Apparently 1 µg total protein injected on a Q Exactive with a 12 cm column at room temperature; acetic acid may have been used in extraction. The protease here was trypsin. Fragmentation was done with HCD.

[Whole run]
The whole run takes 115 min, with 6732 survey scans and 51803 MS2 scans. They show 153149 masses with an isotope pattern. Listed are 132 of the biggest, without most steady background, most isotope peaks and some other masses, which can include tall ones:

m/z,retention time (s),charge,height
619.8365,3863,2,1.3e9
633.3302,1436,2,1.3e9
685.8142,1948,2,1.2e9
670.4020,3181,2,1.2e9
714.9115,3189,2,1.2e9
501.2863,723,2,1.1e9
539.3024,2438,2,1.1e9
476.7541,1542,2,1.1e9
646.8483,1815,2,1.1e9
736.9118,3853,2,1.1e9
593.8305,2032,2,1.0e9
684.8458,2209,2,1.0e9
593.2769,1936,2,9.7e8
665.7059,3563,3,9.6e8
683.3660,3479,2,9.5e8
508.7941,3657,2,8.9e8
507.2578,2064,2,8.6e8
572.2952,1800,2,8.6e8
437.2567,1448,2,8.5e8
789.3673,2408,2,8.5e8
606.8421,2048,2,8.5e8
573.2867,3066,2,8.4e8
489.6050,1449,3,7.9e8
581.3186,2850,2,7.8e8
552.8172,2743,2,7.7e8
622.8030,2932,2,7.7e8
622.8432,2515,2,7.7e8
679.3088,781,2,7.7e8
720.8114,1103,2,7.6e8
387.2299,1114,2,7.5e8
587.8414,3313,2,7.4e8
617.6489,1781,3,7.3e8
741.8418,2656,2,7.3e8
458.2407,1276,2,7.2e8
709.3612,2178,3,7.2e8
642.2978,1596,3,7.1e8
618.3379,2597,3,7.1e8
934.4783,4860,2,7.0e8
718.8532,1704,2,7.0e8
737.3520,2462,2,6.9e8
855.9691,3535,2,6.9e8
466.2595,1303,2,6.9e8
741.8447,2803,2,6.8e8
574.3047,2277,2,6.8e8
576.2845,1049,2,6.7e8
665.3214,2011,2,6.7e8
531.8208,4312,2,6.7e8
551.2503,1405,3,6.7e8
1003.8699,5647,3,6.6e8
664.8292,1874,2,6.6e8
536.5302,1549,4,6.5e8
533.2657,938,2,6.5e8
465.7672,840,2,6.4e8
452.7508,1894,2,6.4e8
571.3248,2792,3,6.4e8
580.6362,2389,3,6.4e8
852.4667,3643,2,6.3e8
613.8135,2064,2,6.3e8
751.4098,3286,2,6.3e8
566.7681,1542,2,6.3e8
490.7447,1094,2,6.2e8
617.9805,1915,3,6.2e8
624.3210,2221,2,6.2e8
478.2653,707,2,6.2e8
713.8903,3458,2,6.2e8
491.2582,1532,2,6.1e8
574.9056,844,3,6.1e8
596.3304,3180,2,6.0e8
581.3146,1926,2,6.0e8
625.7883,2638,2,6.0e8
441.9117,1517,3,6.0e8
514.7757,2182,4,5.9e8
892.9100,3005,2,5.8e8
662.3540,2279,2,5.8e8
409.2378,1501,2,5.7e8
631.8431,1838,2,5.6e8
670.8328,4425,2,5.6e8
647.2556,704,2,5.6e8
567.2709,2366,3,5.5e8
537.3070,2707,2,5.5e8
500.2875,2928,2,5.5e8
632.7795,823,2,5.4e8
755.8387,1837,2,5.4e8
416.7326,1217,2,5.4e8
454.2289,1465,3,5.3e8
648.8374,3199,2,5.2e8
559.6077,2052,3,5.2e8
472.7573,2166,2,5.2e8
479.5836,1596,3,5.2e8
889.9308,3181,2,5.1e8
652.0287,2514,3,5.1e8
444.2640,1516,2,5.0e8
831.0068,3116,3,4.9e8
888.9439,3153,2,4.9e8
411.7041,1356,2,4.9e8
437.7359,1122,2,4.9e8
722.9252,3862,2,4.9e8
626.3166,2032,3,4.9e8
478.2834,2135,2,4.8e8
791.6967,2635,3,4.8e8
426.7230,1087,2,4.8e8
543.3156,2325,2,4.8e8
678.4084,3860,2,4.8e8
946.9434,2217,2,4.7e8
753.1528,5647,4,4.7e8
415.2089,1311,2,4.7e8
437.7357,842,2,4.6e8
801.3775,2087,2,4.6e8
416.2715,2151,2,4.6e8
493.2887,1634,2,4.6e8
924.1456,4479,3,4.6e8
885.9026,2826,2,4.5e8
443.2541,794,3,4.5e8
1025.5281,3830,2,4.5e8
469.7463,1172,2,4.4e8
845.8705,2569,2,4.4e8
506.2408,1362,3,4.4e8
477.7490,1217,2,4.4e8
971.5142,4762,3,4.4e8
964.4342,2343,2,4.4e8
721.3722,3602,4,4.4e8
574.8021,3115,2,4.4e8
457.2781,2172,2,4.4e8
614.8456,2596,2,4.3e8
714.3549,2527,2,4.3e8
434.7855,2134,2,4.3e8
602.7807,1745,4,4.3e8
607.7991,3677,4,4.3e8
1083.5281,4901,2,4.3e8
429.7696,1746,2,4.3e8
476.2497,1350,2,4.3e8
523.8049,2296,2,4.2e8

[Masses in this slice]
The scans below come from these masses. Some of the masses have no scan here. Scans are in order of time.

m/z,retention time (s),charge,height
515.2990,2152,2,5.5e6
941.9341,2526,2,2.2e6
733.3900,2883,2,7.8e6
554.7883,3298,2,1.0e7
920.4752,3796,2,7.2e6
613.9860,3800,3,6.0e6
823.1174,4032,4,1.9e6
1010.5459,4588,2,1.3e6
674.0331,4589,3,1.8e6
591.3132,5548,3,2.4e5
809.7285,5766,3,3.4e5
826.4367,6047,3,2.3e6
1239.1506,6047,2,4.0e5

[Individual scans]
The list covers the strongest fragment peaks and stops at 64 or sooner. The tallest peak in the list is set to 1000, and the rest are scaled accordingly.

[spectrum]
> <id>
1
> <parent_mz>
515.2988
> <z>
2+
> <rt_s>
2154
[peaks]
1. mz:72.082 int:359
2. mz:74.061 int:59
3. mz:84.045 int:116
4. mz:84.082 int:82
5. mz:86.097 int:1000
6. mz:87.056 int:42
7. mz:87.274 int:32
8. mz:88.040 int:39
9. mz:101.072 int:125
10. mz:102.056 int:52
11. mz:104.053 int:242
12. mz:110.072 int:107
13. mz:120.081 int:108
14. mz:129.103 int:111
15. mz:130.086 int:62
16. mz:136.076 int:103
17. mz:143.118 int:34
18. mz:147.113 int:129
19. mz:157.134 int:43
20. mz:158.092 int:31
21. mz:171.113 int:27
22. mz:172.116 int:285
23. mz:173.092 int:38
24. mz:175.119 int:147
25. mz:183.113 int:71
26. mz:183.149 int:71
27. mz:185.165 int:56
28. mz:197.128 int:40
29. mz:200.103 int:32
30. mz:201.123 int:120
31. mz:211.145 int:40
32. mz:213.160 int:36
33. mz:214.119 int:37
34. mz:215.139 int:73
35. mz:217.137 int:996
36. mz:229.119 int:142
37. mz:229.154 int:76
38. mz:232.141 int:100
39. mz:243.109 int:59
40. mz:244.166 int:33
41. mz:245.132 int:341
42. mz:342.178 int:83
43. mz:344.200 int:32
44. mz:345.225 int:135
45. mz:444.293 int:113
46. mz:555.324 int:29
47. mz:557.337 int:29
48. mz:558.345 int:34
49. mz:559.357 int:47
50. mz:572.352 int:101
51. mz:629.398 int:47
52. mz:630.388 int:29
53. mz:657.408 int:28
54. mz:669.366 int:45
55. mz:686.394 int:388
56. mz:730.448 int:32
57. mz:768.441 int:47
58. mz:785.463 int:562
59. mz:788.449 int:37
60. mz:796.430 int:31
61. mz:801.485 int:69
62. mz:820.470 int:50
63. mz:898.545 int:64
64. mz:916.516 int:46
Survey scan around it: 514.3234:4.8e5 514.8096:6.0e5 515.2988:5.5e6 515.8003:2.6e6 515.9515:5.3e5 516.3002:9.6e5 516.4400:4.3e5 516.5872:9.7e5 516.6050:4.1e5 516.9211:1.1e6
Fragment ions: 175.119: y1 +R; 232.141: y2 +G; 345.225: y3 +I; 444.293: y4 +V; 572.352: y5 +Q; 686.394: y6 +N; 785.463: y7 +V; 898.545: y8 +I; 245.132: b2 +MI; 344.200: b3 +V; 158.092: y1-NH3; 555.324: y5-NH3; 669.366: y6-NH3; 768.441: y7-NH3; 217.137: a2; 143.118: internal IG-CO; 171.113: internal IG; 185.165: internal IV-CO; 213.160: internal IV; 214.119: internal VN; 243.109: internal NQ; 342.178: internal VNQ; 72.082: imm. V; 84.045: imm. Q-NH3; 86.097: imm. L/I; 87.056: imm. N; 101.072: imm. Q; 104.053: imm. M
Likeliest peptide: MIVNQVIGR (prob. 99%)

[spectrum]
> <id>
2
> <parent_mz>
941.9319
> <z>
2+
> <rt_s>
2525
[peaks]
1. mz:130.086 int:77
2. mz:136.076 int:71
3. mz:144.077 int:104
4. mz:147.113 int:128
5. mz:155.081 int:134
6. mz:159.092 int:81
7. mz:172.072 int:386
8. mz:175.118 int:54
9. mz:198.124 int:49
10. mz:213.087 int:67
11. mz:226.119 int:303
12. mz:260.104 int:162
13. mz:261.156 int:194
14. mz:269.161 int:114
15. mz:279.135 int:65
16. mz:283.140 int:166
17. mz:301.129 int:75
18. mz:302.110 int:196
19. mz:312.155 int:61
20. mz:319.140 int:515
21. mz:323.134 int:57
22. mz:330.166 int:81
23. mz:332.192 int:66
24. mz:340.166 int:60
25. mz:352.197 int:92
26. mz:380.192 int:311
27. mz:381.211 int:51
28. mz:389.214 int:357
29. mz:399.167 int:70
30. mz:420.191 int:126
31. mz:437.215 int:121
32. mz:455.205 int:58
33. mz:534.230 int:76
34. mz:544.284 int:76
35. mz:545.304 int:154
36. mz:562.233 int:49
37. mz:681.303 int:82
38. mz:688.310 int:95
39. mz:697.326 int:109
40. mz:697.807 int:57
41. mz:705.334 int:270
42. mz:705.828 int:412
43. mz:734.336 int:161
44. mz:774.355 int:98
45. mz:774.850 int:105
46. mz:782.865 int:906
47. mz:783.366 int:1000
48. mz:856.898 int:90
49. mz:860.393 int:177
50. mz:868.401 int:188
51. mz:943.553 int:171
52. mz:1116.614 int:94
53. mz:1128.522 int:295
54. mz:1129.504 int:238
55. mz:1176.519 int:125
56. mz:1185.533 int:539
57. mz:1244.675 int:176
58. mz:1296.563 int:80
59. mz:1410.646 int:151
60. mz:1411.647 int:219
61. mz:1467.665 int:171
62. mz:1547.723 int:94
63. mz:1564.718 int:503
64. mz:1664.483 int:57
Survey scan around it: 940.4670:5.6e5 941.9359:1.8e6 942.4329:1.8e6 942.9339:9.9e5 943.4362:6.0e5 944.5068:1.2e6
Fragment ions: 147.113: y1 +K; 261.156: y2 +N; 332.192: y3 +A; 389.214: y4 +G; 545.304: y6 +GV; 705.334: y7 +C[Carbamidomethyl]; 868.401: y8 +Y; 1128.522: y10 +PY; 1185.533: y11 +G; 1410.646: y13 +PQ; 705.828: y13++; 1467.665: y14 +G; 734.336: y14++; 1564.718: y15 +P; 782.865: y15++; 172.072: b2 +NG; 319.140: b3 +F; 130.086: y1-NH3; 688.310: y7-NH3; 1296.563: y12-NH3; 774.355: y15-NH3++; 301.129: b3-H2O; 302.110: b3-NH3; 399.167: b4-NH3; 455.205: b5-H2O; 681.303: b7-NH3; 144.077: a2; 155.081: internal PG; 198.124: internal PQ-CO; 226.119: internal PQ; 283.140: internal GPQ; 380.192: internal PGPQ; 437.215: internal PGPQG; 136.076: imm. Y; 783.366: y15++ isotope; 1411.647: y13 isotope
Likeliest peptide: NGFPGPQGPYYC[Carbamidomethyl]GVGANK (prob. 99%)

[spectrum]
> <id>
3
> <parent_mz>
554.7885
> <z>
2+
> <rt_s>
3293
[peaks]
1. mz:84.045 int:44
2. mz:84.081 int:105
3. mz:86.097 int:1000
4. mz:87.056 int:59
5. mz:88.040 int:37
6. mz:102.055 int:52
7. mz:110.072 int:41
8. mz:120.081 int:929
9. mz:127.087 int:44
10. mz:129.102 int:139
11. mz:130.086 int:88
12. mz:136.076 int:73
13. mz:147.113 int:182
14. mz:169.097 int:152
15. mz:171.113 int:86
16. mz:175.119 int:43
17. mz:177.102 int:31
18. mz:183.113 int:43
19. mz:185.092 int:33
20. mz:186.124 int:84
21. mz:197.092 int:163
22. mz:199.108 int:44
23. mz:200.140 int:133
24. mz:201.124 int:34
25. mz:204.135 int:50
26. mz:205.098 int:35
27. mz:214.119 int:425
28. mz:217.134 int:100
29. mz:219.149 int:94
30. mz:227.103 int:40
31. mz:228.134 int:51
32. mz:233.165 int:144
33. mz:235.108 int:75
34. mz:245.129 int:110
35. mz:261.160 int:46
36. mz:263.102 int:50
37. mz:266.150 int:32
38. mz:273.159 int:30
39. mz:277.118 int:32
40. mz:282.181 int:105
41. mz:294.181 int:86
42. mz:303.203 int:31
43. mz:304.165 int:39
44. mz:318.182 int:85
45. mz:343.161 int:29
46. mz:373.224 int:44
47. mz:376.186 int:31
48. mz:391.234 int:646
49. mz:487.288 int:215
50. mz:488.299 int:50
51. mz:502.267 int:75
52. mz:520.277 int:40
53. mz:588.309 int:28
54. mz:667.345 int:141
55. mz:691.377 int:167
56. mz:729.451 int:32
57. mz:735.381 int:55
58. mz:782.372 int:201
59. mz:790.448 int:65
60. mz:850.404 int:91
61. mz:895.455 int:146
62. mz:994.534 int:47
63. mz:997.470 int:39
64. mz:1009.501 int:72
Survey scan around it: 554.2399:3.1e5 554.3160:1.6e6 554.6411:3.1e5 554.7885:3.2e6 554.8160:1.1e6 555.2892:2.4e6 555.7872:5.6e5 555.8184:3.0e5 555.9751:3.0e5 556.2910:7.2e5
Fragment ions: 147.113: y1 +K; 294.181: y2 +F; 391.234: y3 +P; 520.277: y4 +E; 667.345: y5 +F; 782.372: y6 +D; 895.455: y7 +I; 1009.501: y8 +N; 214.119: b2 +VN; 129.102: y1-H2O; 130.086: y1-NH3; 373.224: y3-H2O; 502.267: y4-H2O; 197.092: b2-NH3; 186.124: a2; 199.108: internal EP-CO; 200.140: internal NI-CO; 217.134: internal PF-CO; 227.103: internal EP; 228.134: internal NI; 235.108: internal DF-CO; 245.129: internal PF; 263.102: internal DF; 277.118: internal FE; 343.161: internal NID; 376.186: internal IDF; 84.045: imm. E-H2O; 84.081: imm. K-NH3; 86.097: imm. L/I; 87.056: imm. N; 88.040: imm. D; 102.055: imm. E; 120.081: imm. F
Likeliest peptide: VNIDFEPFK (prob. 99%)
Probably mixed in: IGFVGFPSVGK (2+), giving 171.113: b2; 204.135: y2; 303.203: y3; 318.182: b3; 487.288: y5; 691.377: y7; 790.448: y8; 994.534: y10

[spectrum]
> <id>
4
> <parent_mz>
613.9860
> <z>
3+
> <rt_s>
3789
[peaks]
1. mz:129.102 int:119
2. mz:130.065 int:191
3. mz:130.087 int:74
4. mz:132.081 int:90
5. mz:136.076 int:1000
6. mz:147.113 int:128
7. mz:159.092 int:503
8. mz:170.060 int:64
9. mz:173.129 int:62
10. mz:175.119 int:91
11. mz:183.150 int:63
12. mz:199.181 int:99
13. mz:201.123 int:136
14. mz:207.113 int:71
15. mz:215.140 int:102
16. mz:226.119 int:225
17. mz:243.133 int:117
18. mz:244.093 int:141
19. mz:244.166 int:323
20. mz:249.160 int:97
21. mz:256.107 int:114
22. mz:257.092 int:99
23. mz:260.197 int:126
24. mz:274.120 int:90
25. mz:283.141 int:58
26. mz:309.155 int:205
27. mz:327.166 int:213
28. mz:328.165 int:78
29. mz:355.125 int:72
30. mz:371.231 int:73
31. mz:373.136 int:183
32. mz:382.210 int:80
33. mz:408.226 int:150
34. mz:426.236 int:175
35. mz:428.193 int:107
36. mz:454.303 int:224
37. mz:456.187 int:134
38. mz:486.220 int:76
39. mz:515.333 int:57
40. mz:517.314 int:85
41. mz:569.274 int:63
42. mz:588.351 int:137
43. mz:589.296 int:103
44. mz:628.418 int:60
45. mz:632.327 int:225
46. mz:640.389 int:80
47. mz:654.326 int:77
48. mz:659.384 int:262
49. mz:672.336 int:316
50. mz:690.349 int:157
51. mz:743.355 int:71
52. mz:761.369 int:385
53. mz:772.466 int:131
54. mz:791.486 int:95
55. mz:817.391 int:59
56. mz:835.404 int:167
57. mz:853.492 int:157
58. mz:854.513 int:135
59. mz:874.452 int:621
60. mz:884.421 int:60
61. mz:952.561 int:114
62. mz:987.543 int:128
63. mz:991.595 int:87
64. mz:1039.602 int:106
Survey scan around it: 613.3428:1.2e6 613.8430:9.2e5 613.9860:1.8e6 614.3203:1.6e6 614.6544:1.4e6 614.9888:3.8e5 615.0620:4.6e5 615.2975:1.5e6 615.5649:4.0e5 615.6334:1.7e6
Fragment ions: 147.113: y1 +K; 260.197: y2 +L; 632.327: y5 +NEE; 761.369: y6 +E; 874.452: y7 +L; 987.543: y8 +I; 226.119: b2 +PQ; 327.166: b3 +T; 426.236: b4 +V; 589.296: b5 +Y; 690.349: b6 +T; 129.102: y1-H2O; 130.087: y1-NH3; 371.231: y3-H2O; 743.355: y6-H2O; 309.155: b3-H2O; 408.226: b4-H2O; 672.336: b6-H2O; 835.404: b7-H2O; 173.129: internal TV-CO; 201.123: internal TV; 215.140: internal LE-CO; 243.133: internal LE; 244.093: internal EN; 355.125: internal ENE-H2O; 373.136: internal ENE; 486.220: internal LENE; 136.076: imm. Y
Likeliest peptide: PQTVYTYILENEELK (prob. 99%)

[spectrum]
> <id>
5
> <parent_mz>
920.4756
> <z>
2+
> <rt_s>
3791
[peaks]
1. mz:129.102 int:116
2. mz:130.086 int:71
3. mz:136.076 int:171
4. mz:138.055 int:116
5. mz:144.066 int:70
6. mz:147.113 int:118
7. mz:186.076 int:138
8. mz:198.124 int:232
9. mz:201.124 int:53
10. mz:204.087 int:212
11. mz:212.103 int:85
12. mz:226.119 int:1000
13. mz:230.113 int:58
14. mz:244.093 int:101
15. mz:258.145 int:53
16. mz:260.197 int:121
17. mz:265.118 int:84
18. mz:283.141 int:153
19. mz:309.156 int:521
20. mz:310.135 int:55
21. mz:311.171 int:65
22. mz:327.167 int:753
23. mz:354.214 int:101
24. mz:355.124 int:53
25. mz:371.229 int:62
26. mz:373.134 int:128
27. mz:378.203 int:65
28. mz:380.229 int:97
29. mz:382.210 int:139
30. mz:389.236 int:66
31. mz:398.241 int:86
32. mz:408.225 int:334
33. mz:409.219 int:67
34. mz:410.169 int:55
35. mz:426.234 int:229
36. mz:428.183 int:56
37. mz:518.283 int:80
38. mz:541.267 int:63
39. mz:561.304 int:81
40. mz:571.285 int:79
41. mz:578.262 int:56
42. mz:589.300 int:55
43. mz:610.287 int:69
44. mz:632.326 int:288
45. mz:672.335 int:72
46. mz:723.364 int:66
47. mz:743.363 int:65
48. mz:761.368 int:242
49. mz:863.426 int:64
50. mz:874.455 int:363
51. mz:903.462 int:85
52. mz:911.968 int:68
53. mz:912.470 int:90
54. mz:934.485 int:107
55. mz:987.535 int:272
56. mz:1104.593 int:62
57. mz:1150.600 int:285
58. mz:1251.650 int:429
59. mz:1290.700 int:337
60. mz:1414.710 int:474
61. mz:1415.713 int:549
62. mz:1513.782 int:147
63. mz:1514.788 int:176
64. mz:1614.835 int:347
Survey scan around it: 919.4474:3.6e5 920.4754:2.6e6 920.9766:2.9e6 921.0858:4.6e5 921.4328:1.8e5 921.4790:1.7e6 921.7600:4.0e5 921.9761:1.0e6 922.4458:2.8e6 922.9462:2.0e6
The same neutral mass as scan 4, at another charge and at about the same time. Shared peaks include that scan's b4, b5, y1, y2, y5, y6, y7 and y8.
Fragment ions: 147.113: y1 +K; 260.197: y2 +L; 389.236: y3 +E; 518.283: y4 +E; 632.326: y5 +N; 761.368: y6 +E; 874.455: y7 +L; 987.535: y8 +I; 1150.600: y9 +Y; 1251.650: y10 +T; 1414.710: y11 +Y; 1513.782: y12 +V; 1614.835: y13 +T; 226.119: b2 +PQ; 327.167: b3 +T; 426.234: b4 +V; 589.300: b5 +Y; 129.102: y1-H2O; 130.086: y1-NH3; 371.229: y3-H2O; 743.363: y6-H2O; 863.426: y14-NH3++; 309.156: b3-H2O; 408.225: b4-H2O; 571.285: b5-H2O; 672.335: b6-H2O; 198.124: a2; 398.241: a4; 561.304: a5; 911.968: precursor-NH3++; 201.124: internal TV; 212.103: internal QT-H2O; 230.113: internal QT; 244.093: internal EN; 265.118: internal YT; 355.124: internal ENE-H2O; 373.134: internal ENE; 378.203: internal TYI; 410.169: internal YTY-H2O; 428.183: internal YTY; 541.267: internal YTYI; 136.076: imm. Y; 912.470: precursor-NH3++ isotope; 1415.713: y11 isotope; 1514.788: y12 isotope
Likeliest peptide: PQTVYTYILENEELK (prob. 99%)

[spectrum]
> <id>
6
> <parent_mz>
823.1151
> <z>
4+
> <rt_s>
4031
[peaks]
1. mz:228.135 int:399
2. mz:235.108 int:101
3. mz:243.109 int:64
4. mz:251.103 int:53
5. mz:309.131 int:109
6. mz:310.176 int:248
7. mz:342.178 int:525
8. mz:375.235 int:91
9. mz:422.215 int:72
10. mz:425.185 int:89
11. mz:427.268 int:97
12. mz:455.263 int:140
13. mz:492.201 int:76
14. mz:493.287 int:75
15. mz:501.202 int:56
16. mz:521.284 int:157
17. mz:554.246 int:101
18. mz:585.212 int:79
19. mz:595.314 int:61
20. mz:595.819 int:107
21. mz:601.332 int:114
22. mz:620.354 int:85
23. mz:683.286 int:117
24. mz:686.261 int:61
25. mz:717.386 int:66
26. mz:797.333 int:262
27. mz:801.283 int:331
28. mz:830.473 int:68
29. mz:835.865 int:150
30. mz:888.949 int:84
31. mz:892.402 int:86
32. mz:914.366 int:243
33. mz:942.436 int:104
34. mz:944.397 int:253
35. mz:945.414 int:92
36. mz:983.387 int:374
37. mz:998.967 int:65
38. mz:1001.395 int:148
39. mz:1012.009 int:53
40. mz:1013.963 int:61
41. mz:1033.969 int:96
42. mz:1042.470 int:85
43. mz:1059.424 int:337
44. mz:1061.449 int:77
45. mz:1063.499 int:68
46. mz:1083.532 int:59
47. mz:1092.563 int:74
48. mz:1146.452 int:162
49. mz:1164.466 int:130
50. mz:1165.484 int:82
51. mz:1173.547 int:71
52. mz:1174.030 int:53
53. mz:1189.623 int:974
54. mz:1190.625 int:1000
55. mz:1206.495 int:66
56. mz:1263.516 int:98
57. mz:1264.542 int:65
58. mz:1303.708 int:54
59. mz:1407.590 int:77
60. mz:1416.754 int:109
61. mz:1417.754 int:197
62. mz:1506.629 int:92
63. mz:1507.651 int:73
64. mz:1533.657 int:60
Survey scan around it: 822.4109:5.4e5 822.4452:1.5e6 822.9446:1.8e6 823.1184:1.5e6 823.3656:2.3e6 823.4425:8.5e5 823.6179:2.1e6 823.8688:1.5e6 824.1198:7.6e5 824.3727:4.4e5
Fragment ions: 310.176: y2 +YK; 554.246: y4 +ED; 683.286: y5 +E; 797.333: y6 +N; 944.397: y7 +F; 1059.424: y8 +D; 1206.495: y9 +F; 1407.590: y11 +NS; 1506.629: y12 +V; 1013.963: y17++; 1063.499: y18++ +V; 425.185: b4; 585.212: b5 +C[Carbamidomethyl]; 686.261: b6 +T; 801.283: b7 +D; 914.366: b8 +I; 1001.395: b9 +S; 501.202: b9++; 1164.466: b10 +Y; 1263.516: b11 +V; 1533.657: b14 +VGN; 835.865: b15++ +H; 892.402: b16++ +I; 998.967: b18++ +VN; 1042.470: b19++ +S; 1173.547: b21++ +FD; 983.387: b9-H2O; 492.201: b9-H2O++; 1146.452: b10-H2O; 1033.969: b19-NH3++; 235.108: internal SF; 251.103: internal SY; 309.131: internal GNH; 422.215: internal GNHI
Likeliest peptide: DATHC[Carbamidomethyl]TDISYVVGNHIVNSFDFNEEDYK (prob. 99%)
Probably mixed in: VQNLPFDLVQDSIR (2+), giving 228.135: b2; 342.178: b3; 375.235: y3; 455.263: b4; 717.386: y6; 830.473: y7; 1092.563: y9; 1189.623: y10; 1416.754: y12

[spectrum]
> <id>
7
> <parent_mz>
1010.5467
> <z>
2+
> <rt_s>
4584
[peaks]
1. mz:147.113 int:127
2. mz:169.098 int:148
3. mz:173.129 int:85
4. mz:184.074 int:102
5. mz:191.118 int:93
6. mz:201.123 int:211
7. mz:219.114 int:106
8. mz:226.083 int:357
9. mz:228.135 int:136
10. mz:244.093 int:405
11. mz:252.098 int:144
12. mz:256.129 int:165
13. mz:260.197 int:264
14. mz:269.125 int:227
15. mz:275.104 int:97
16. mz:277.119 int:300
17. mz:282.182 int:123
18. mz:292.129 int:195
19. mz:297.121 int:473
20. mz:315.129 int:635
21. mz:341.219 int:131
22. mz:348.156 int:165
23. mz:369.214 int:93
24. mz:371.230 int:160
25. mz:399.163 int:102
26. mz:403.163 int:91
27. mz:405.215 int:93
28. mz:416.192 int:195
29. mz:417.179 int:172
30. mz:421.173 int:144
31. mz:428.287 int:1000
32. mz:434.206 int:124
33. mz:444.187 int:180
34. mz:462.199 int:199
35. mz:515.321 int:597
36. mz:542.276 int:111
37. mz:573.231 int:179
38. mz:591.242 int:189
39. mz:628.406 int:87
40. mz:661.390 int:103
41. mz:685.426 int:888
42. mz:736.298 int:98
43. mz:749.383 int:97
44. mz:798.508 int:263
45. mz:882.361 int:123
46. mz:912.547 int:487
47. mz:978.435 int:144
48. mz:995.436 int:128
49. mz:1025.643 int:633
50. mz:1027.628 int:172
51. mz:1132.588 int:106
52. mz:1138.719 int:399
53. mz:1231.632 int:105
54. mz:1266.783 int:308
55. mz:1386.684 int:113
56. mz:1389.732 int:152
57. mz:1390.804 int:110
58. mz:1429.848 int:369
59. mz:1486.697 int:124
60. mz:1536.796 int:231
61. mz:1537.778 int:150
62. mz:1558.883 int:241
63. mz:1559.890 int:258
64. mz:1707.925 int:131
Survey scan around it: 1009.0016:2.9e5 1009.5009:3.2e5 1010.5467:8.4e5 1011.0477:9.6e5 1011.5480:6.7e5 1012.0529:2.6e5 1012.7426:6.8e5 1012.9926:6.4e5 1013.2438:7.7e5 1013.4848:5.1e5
Fragment ions: 147.113: y1 +K; 260.197: y2 +L; 428.287: y4 +PA; 515.321: y5 +S; 628.406: y6 +L; 685.426: y7 +G; 798.508: y8 +I; 912.547: y9 +N; 1025.643: y10 +I; 1138.719: y11 +I; 1266.783: y12 +Q; 1429.848: y13 +Y; 1558.883: y14 +E; 244.093: b2 +EN; 315.129: b3 +A; 462.199: b4 +F; 591.242: b5 +E; 882.361: b7 +YQ; 995.436: b8 +I; 226.083: b2-H2O; 297.121: b3-H2O; 444.187: b4-H2O; 573.231: b5-H2O; 736.298: b6-H2O; 978.435: b8-NH3; 434.206: a4; 169.098: internal PA; 173.129: internal LS-CO; 191.118: internal AF-CO; 201.123: internal LS; 219.114: internal AF; 228.135: internal IN; 256.129: internal SPA; 277.119: internal FE; 282.182: internal PAL; 292.129: internal YQ; 341.219: internal IIN; 348.156: internal AFE; 369.214: internal LSPA; 371.230: internal IGLS; 403.163: internal EYQ-H2O; 405.215: internal YQI; 421.173: internal EYQ; 1559.890: y14 isotope
Likeliest peptide: ENAFEYQIINIGLSPALK (prob. 99%)

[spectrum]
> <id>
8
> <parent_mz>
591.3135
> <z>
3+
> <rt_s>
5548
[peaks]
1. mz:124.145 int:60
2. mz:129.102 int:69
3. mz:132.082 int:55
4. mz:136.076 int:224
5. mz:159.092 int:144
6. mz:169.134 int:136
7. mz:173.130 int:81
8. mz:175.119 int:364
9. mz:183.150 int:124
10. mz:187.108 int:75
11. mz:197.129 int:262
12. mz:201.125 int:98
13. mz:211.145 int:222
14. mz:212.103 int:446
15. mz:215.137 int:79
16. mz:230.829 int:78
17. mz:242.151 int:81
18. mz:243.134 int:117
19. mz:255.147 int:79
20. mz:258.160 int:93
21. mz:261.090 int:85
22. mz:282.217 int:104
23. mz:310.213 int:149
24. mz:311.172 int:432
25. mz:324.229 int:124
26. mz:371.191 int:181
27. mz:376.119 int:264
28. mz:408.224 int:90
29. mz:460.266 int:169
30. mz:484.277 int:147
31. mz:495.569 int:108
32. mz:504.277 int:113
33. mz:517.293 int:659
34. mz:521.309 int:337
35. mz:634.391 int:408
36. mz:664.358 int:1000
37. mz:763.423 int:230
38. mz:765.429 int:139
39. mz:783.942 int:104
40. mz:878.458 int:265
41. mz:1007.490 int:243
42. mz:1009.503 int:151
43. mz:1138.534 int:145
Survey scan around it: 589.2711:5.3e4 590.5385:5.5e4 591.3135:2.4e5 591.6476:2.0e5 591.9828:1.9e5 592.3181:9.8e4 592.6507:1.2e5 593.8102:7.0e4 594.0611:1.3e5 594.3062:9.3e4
Fragment ions: 175.119: y1 +R; 460.266: y3 +WV; 517.293: y4 +G; 664.358: y5 +F; 763.423: y6 +V; 878.458: y7 +D; 1007.490: y8 +E; 1138.534: y9 +M; 212.103: b2 +PN; 311.172: b3 +V; 408.224: b4 +P; 521.309: b5 +I; 634.391: b6 +I; 765.429: b7 +M; 1009.503: b9 +ED; 504.277: b5-NH3; 169.134: internal VP-CO; 183.150: internal PI-CO; 197.129: internal VP; 211.145: internal PI; 261.090: internal ME; 310.213: internal VPI; 324.229: internal PII; 376.119: internal MED; 159.092: imm. W
Likeliest peptide: PNVPIIMEDVFGWVR (prob. 99%)

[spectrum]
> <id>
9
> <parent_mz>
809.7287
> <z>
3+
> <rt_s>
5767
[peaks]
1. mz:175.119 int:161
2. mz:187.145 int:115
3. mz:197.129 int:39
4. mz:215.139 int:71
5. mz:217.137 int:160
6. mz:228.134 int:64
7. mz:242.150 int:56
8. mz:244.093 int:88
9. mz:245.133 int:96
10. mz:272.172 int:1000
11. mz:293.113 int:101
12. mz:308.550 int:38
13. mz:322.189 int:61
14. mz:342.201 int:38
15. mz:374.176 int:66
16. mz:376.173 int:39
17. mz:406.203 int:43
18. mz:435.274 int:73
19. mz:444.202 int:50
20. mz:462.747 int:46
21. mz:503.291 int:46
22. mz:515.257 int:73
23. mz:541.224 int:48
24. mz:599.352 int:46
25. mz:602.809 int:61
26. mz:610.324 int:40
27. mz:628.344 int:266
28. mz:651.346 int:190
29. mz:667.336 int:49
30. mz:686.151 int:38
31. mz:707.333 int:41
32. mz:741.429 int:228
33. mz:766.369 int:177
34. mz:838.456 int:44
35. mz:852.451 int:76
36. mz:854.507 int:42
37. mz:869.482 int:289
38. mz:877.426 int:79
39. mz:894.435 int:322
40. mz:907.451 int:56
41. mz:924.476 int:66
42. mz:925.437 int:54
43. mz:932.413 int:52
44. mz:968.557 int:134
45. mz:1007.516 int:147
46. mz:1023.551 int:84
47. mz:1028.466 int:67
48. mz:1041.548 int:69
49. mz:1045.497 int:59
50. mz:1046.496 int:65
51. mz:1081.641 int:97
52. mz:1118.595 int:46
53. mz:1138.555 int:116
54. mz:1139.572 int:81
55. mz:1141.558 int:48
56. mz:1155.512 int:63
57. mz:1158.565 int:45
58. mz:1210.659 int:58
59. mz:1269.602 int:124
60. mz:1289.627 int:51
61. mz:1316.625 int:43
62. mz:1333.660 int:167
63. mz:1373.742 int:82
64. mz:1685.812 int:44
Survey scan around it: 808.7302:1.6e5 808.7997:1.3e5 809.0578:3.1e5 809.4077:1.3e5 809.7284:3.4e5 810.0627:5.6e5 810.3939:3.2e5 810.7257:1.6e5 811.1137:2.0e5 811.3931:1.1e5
Fragment ions: 175.119: y1 +R; 322.189: y2 +F; 435.274: y3 +L; 651.346: y5 +SE; 766.369: y6 +D; 894.435: y7 +Q; 1007.516: y8 +L; 1138.555: y9 +M; 1269.602: y10 +M; 245.133: b2 +ML; 374.176: b3 +E; 932.413: b8; 1045.497: b9 +L; 1158.565: b10 +I; 1289.627: b11 +M; 1139.572: y19-H2O++; 1028.466: b9-NH3; 1141.558: b10-NH3; 217.137: a2; 376.173: internal IMM; 1046.496: b9 isotope
Likeliest peptide: MLEIDNSELIMMLQDSELFR (prob. 99%)

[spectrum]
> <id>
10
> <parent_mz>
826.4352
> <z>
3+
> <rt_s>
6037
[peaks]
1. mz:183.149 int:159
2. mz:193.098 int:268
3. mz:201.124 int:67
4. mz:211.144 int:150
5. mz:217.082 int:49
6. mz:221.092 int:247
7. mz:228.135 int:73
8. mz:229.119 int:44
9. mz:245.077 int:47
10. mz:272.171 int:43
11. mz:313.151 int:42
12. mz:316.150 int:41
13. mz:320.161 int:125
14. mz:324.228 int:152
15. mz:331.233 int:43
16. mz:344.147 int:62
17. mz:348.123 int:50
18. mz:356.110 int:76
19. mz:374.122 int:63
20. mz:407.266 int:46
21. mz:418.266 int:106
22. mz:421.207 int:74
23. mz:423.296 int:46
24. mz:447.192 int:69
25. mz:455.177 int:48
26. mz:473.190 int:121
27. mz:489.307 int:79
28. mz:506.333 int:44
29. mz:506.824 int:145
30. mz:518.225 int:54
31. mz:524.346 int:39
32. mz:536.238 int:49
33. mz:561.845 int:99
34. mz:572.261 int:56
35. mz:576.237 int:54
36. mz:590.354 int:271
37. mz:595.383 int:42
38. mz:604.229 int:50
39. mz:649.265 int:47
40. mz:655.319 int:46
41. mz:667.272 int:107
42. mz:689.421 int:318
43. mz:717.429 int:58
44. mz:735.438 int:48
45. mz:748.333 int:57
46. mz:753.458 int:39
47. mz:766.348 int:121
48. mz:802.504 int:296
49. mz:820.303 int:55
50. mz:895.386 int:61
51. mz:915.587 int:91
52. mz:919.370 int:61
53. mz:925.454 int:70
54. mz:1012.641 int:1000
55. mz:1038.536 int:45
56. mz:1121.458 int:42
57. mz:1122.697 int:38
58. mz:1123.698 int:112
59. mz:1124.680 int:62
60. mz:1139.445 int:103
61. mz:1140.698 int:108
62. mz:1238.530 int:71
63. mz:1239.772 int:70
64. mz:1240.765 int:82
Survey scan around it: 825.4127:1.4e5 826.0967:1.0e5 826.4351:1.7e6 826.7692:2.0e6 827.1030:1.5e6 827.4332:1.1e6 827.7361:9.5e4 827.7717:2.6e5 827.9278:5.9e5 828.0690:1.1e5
Fragment ions: 331.233: y3 +AIK; 418.266: y4 +S; 489.307: y5 +A; 590.354: y6 +T; 689.421: y7 +V; 802.504: y8 +L; 915.587: y9 +L; 1012.641: y10 +P; 506.824: y10++; 1140.698: y11 +Q; 1239.772: y12 +V; 221.092: b2 +GY; 320.161: b3 +V; 421.207: b4 +T; 536.238: b5 +D; 667.272: b6 +M; 766.348: b7 +V; 895.386: b8 +E; 1139.445: b10 +ED; 1238.530: b11 +V; 201.124: y4-NH3++; 1122.697: y11-H2O; 561.845: y11-H2O++; 518.225: b5-H2O; 649.265: b6-H2O; 748.333: b7-H2O; 1121.458: b10-H2O; 193.098: a2; 183.149: internal PL-CO; 211.144: internal PL; 217.082: internal TD; 228.135: internal VQ; 229.119: internal VE; 245.077: internal ED; 316.150: internal VTD; 324.228: internal PLL; 344.147: internal EDV; 348.123: internal TDM; 356.110: internal EED-H2O; 374.122: internal EED; 423.296: internal PLLV; 447.192: internal VTDM; 473.190: internal VEED; 524.346: internal PLLVT; 595.383: internal PLLVTA; 1240.765: y12 isotope
Likeliest peptide: GYVTDMVEEDVVQPLLVTASAIK (prob. 99%)

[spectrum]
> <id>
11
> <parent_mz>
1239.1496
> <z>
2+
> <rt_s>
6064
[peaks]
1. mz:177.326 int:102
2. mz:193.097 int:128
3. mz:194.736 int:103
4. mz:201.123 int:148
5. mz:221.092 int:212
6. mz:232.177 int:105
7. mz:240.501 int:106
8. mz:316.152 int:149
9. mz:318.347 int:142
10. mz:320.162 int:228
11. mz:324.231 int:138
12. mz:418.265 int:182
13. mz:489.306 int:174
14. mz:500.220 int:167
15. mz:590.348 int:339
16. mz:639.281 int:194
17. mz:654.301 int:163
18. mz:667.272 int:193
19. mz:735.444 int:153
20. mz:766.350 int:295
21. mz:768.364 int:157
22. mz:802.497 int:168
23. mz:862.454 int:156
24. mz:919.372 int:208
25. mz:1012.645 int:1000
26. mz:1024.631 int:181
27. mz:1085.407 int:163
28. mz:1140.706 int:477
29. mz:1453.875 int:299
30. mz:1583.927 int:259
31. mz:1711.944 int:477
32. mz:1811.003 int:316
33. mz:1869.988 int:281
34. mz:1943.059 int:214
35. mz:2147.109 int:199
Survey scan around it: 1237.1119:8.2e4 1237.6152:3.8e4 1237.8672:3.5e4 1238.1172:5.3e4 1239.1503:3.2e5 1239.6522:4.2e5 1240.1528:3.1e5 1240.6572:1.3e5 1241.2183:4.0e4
The same neutral mass as scan 10, in a different charge state and at about the same time. Recurring here: that scan's b6, b7, y4, y5, y6, y8, y10 and y11.
Fragment ions: 418.265: y4; 489.306: y5 +A; 590.348: y6 +T; 802.497: y8 +LV; 1012.645: y10 +PL; 1140.706: y11 +Q; 1453.875: y14 +DVV; 1711.944: y16 +EE; 1811.003: y17 +V; 221.092: b2 +GY; 320.162: b3 +V; 667.272: b6 +TDM; 766.350: b7 +V; 193.097: a2; 639.281: a6; 201.123: internal VT; 316.152: internal VTD; 324.231: internal PLL
Likeliest peptide: GYVTDMVEEDVVQPLLVTASAIK (prob. 99%)

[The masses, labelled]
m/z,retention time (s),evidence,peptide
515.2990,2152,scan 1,MIVNQVIGR
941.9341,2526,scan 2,NGFPGPQGPYYC[Carbamidomethyl]GVGANK
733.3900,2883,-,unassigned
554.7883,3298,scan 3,VNIDFEPFK
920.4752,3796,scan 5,PQTVYTYILENEELK
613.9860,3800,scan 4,PQTVYTYILENEELK
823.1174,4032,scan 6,DATHC[Carbamidomethyl]TDISYVVGNHIVNSFDFNEEDYK
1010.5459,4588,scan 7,ENAFEYQIINIGLSPALK
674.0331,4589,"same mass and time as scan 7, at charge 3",ENAFEYQIINIGLSPALK
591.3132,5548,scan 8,PNVPIIMEDVFGWVR
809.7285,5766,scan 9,MLEIDNSELIMMLQDSELFR
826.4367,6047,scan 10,GYVTDMVEEDVVQPLLVTASAIK
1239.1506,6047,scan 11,GYVTDMVEEDVVQPLLVTASAIK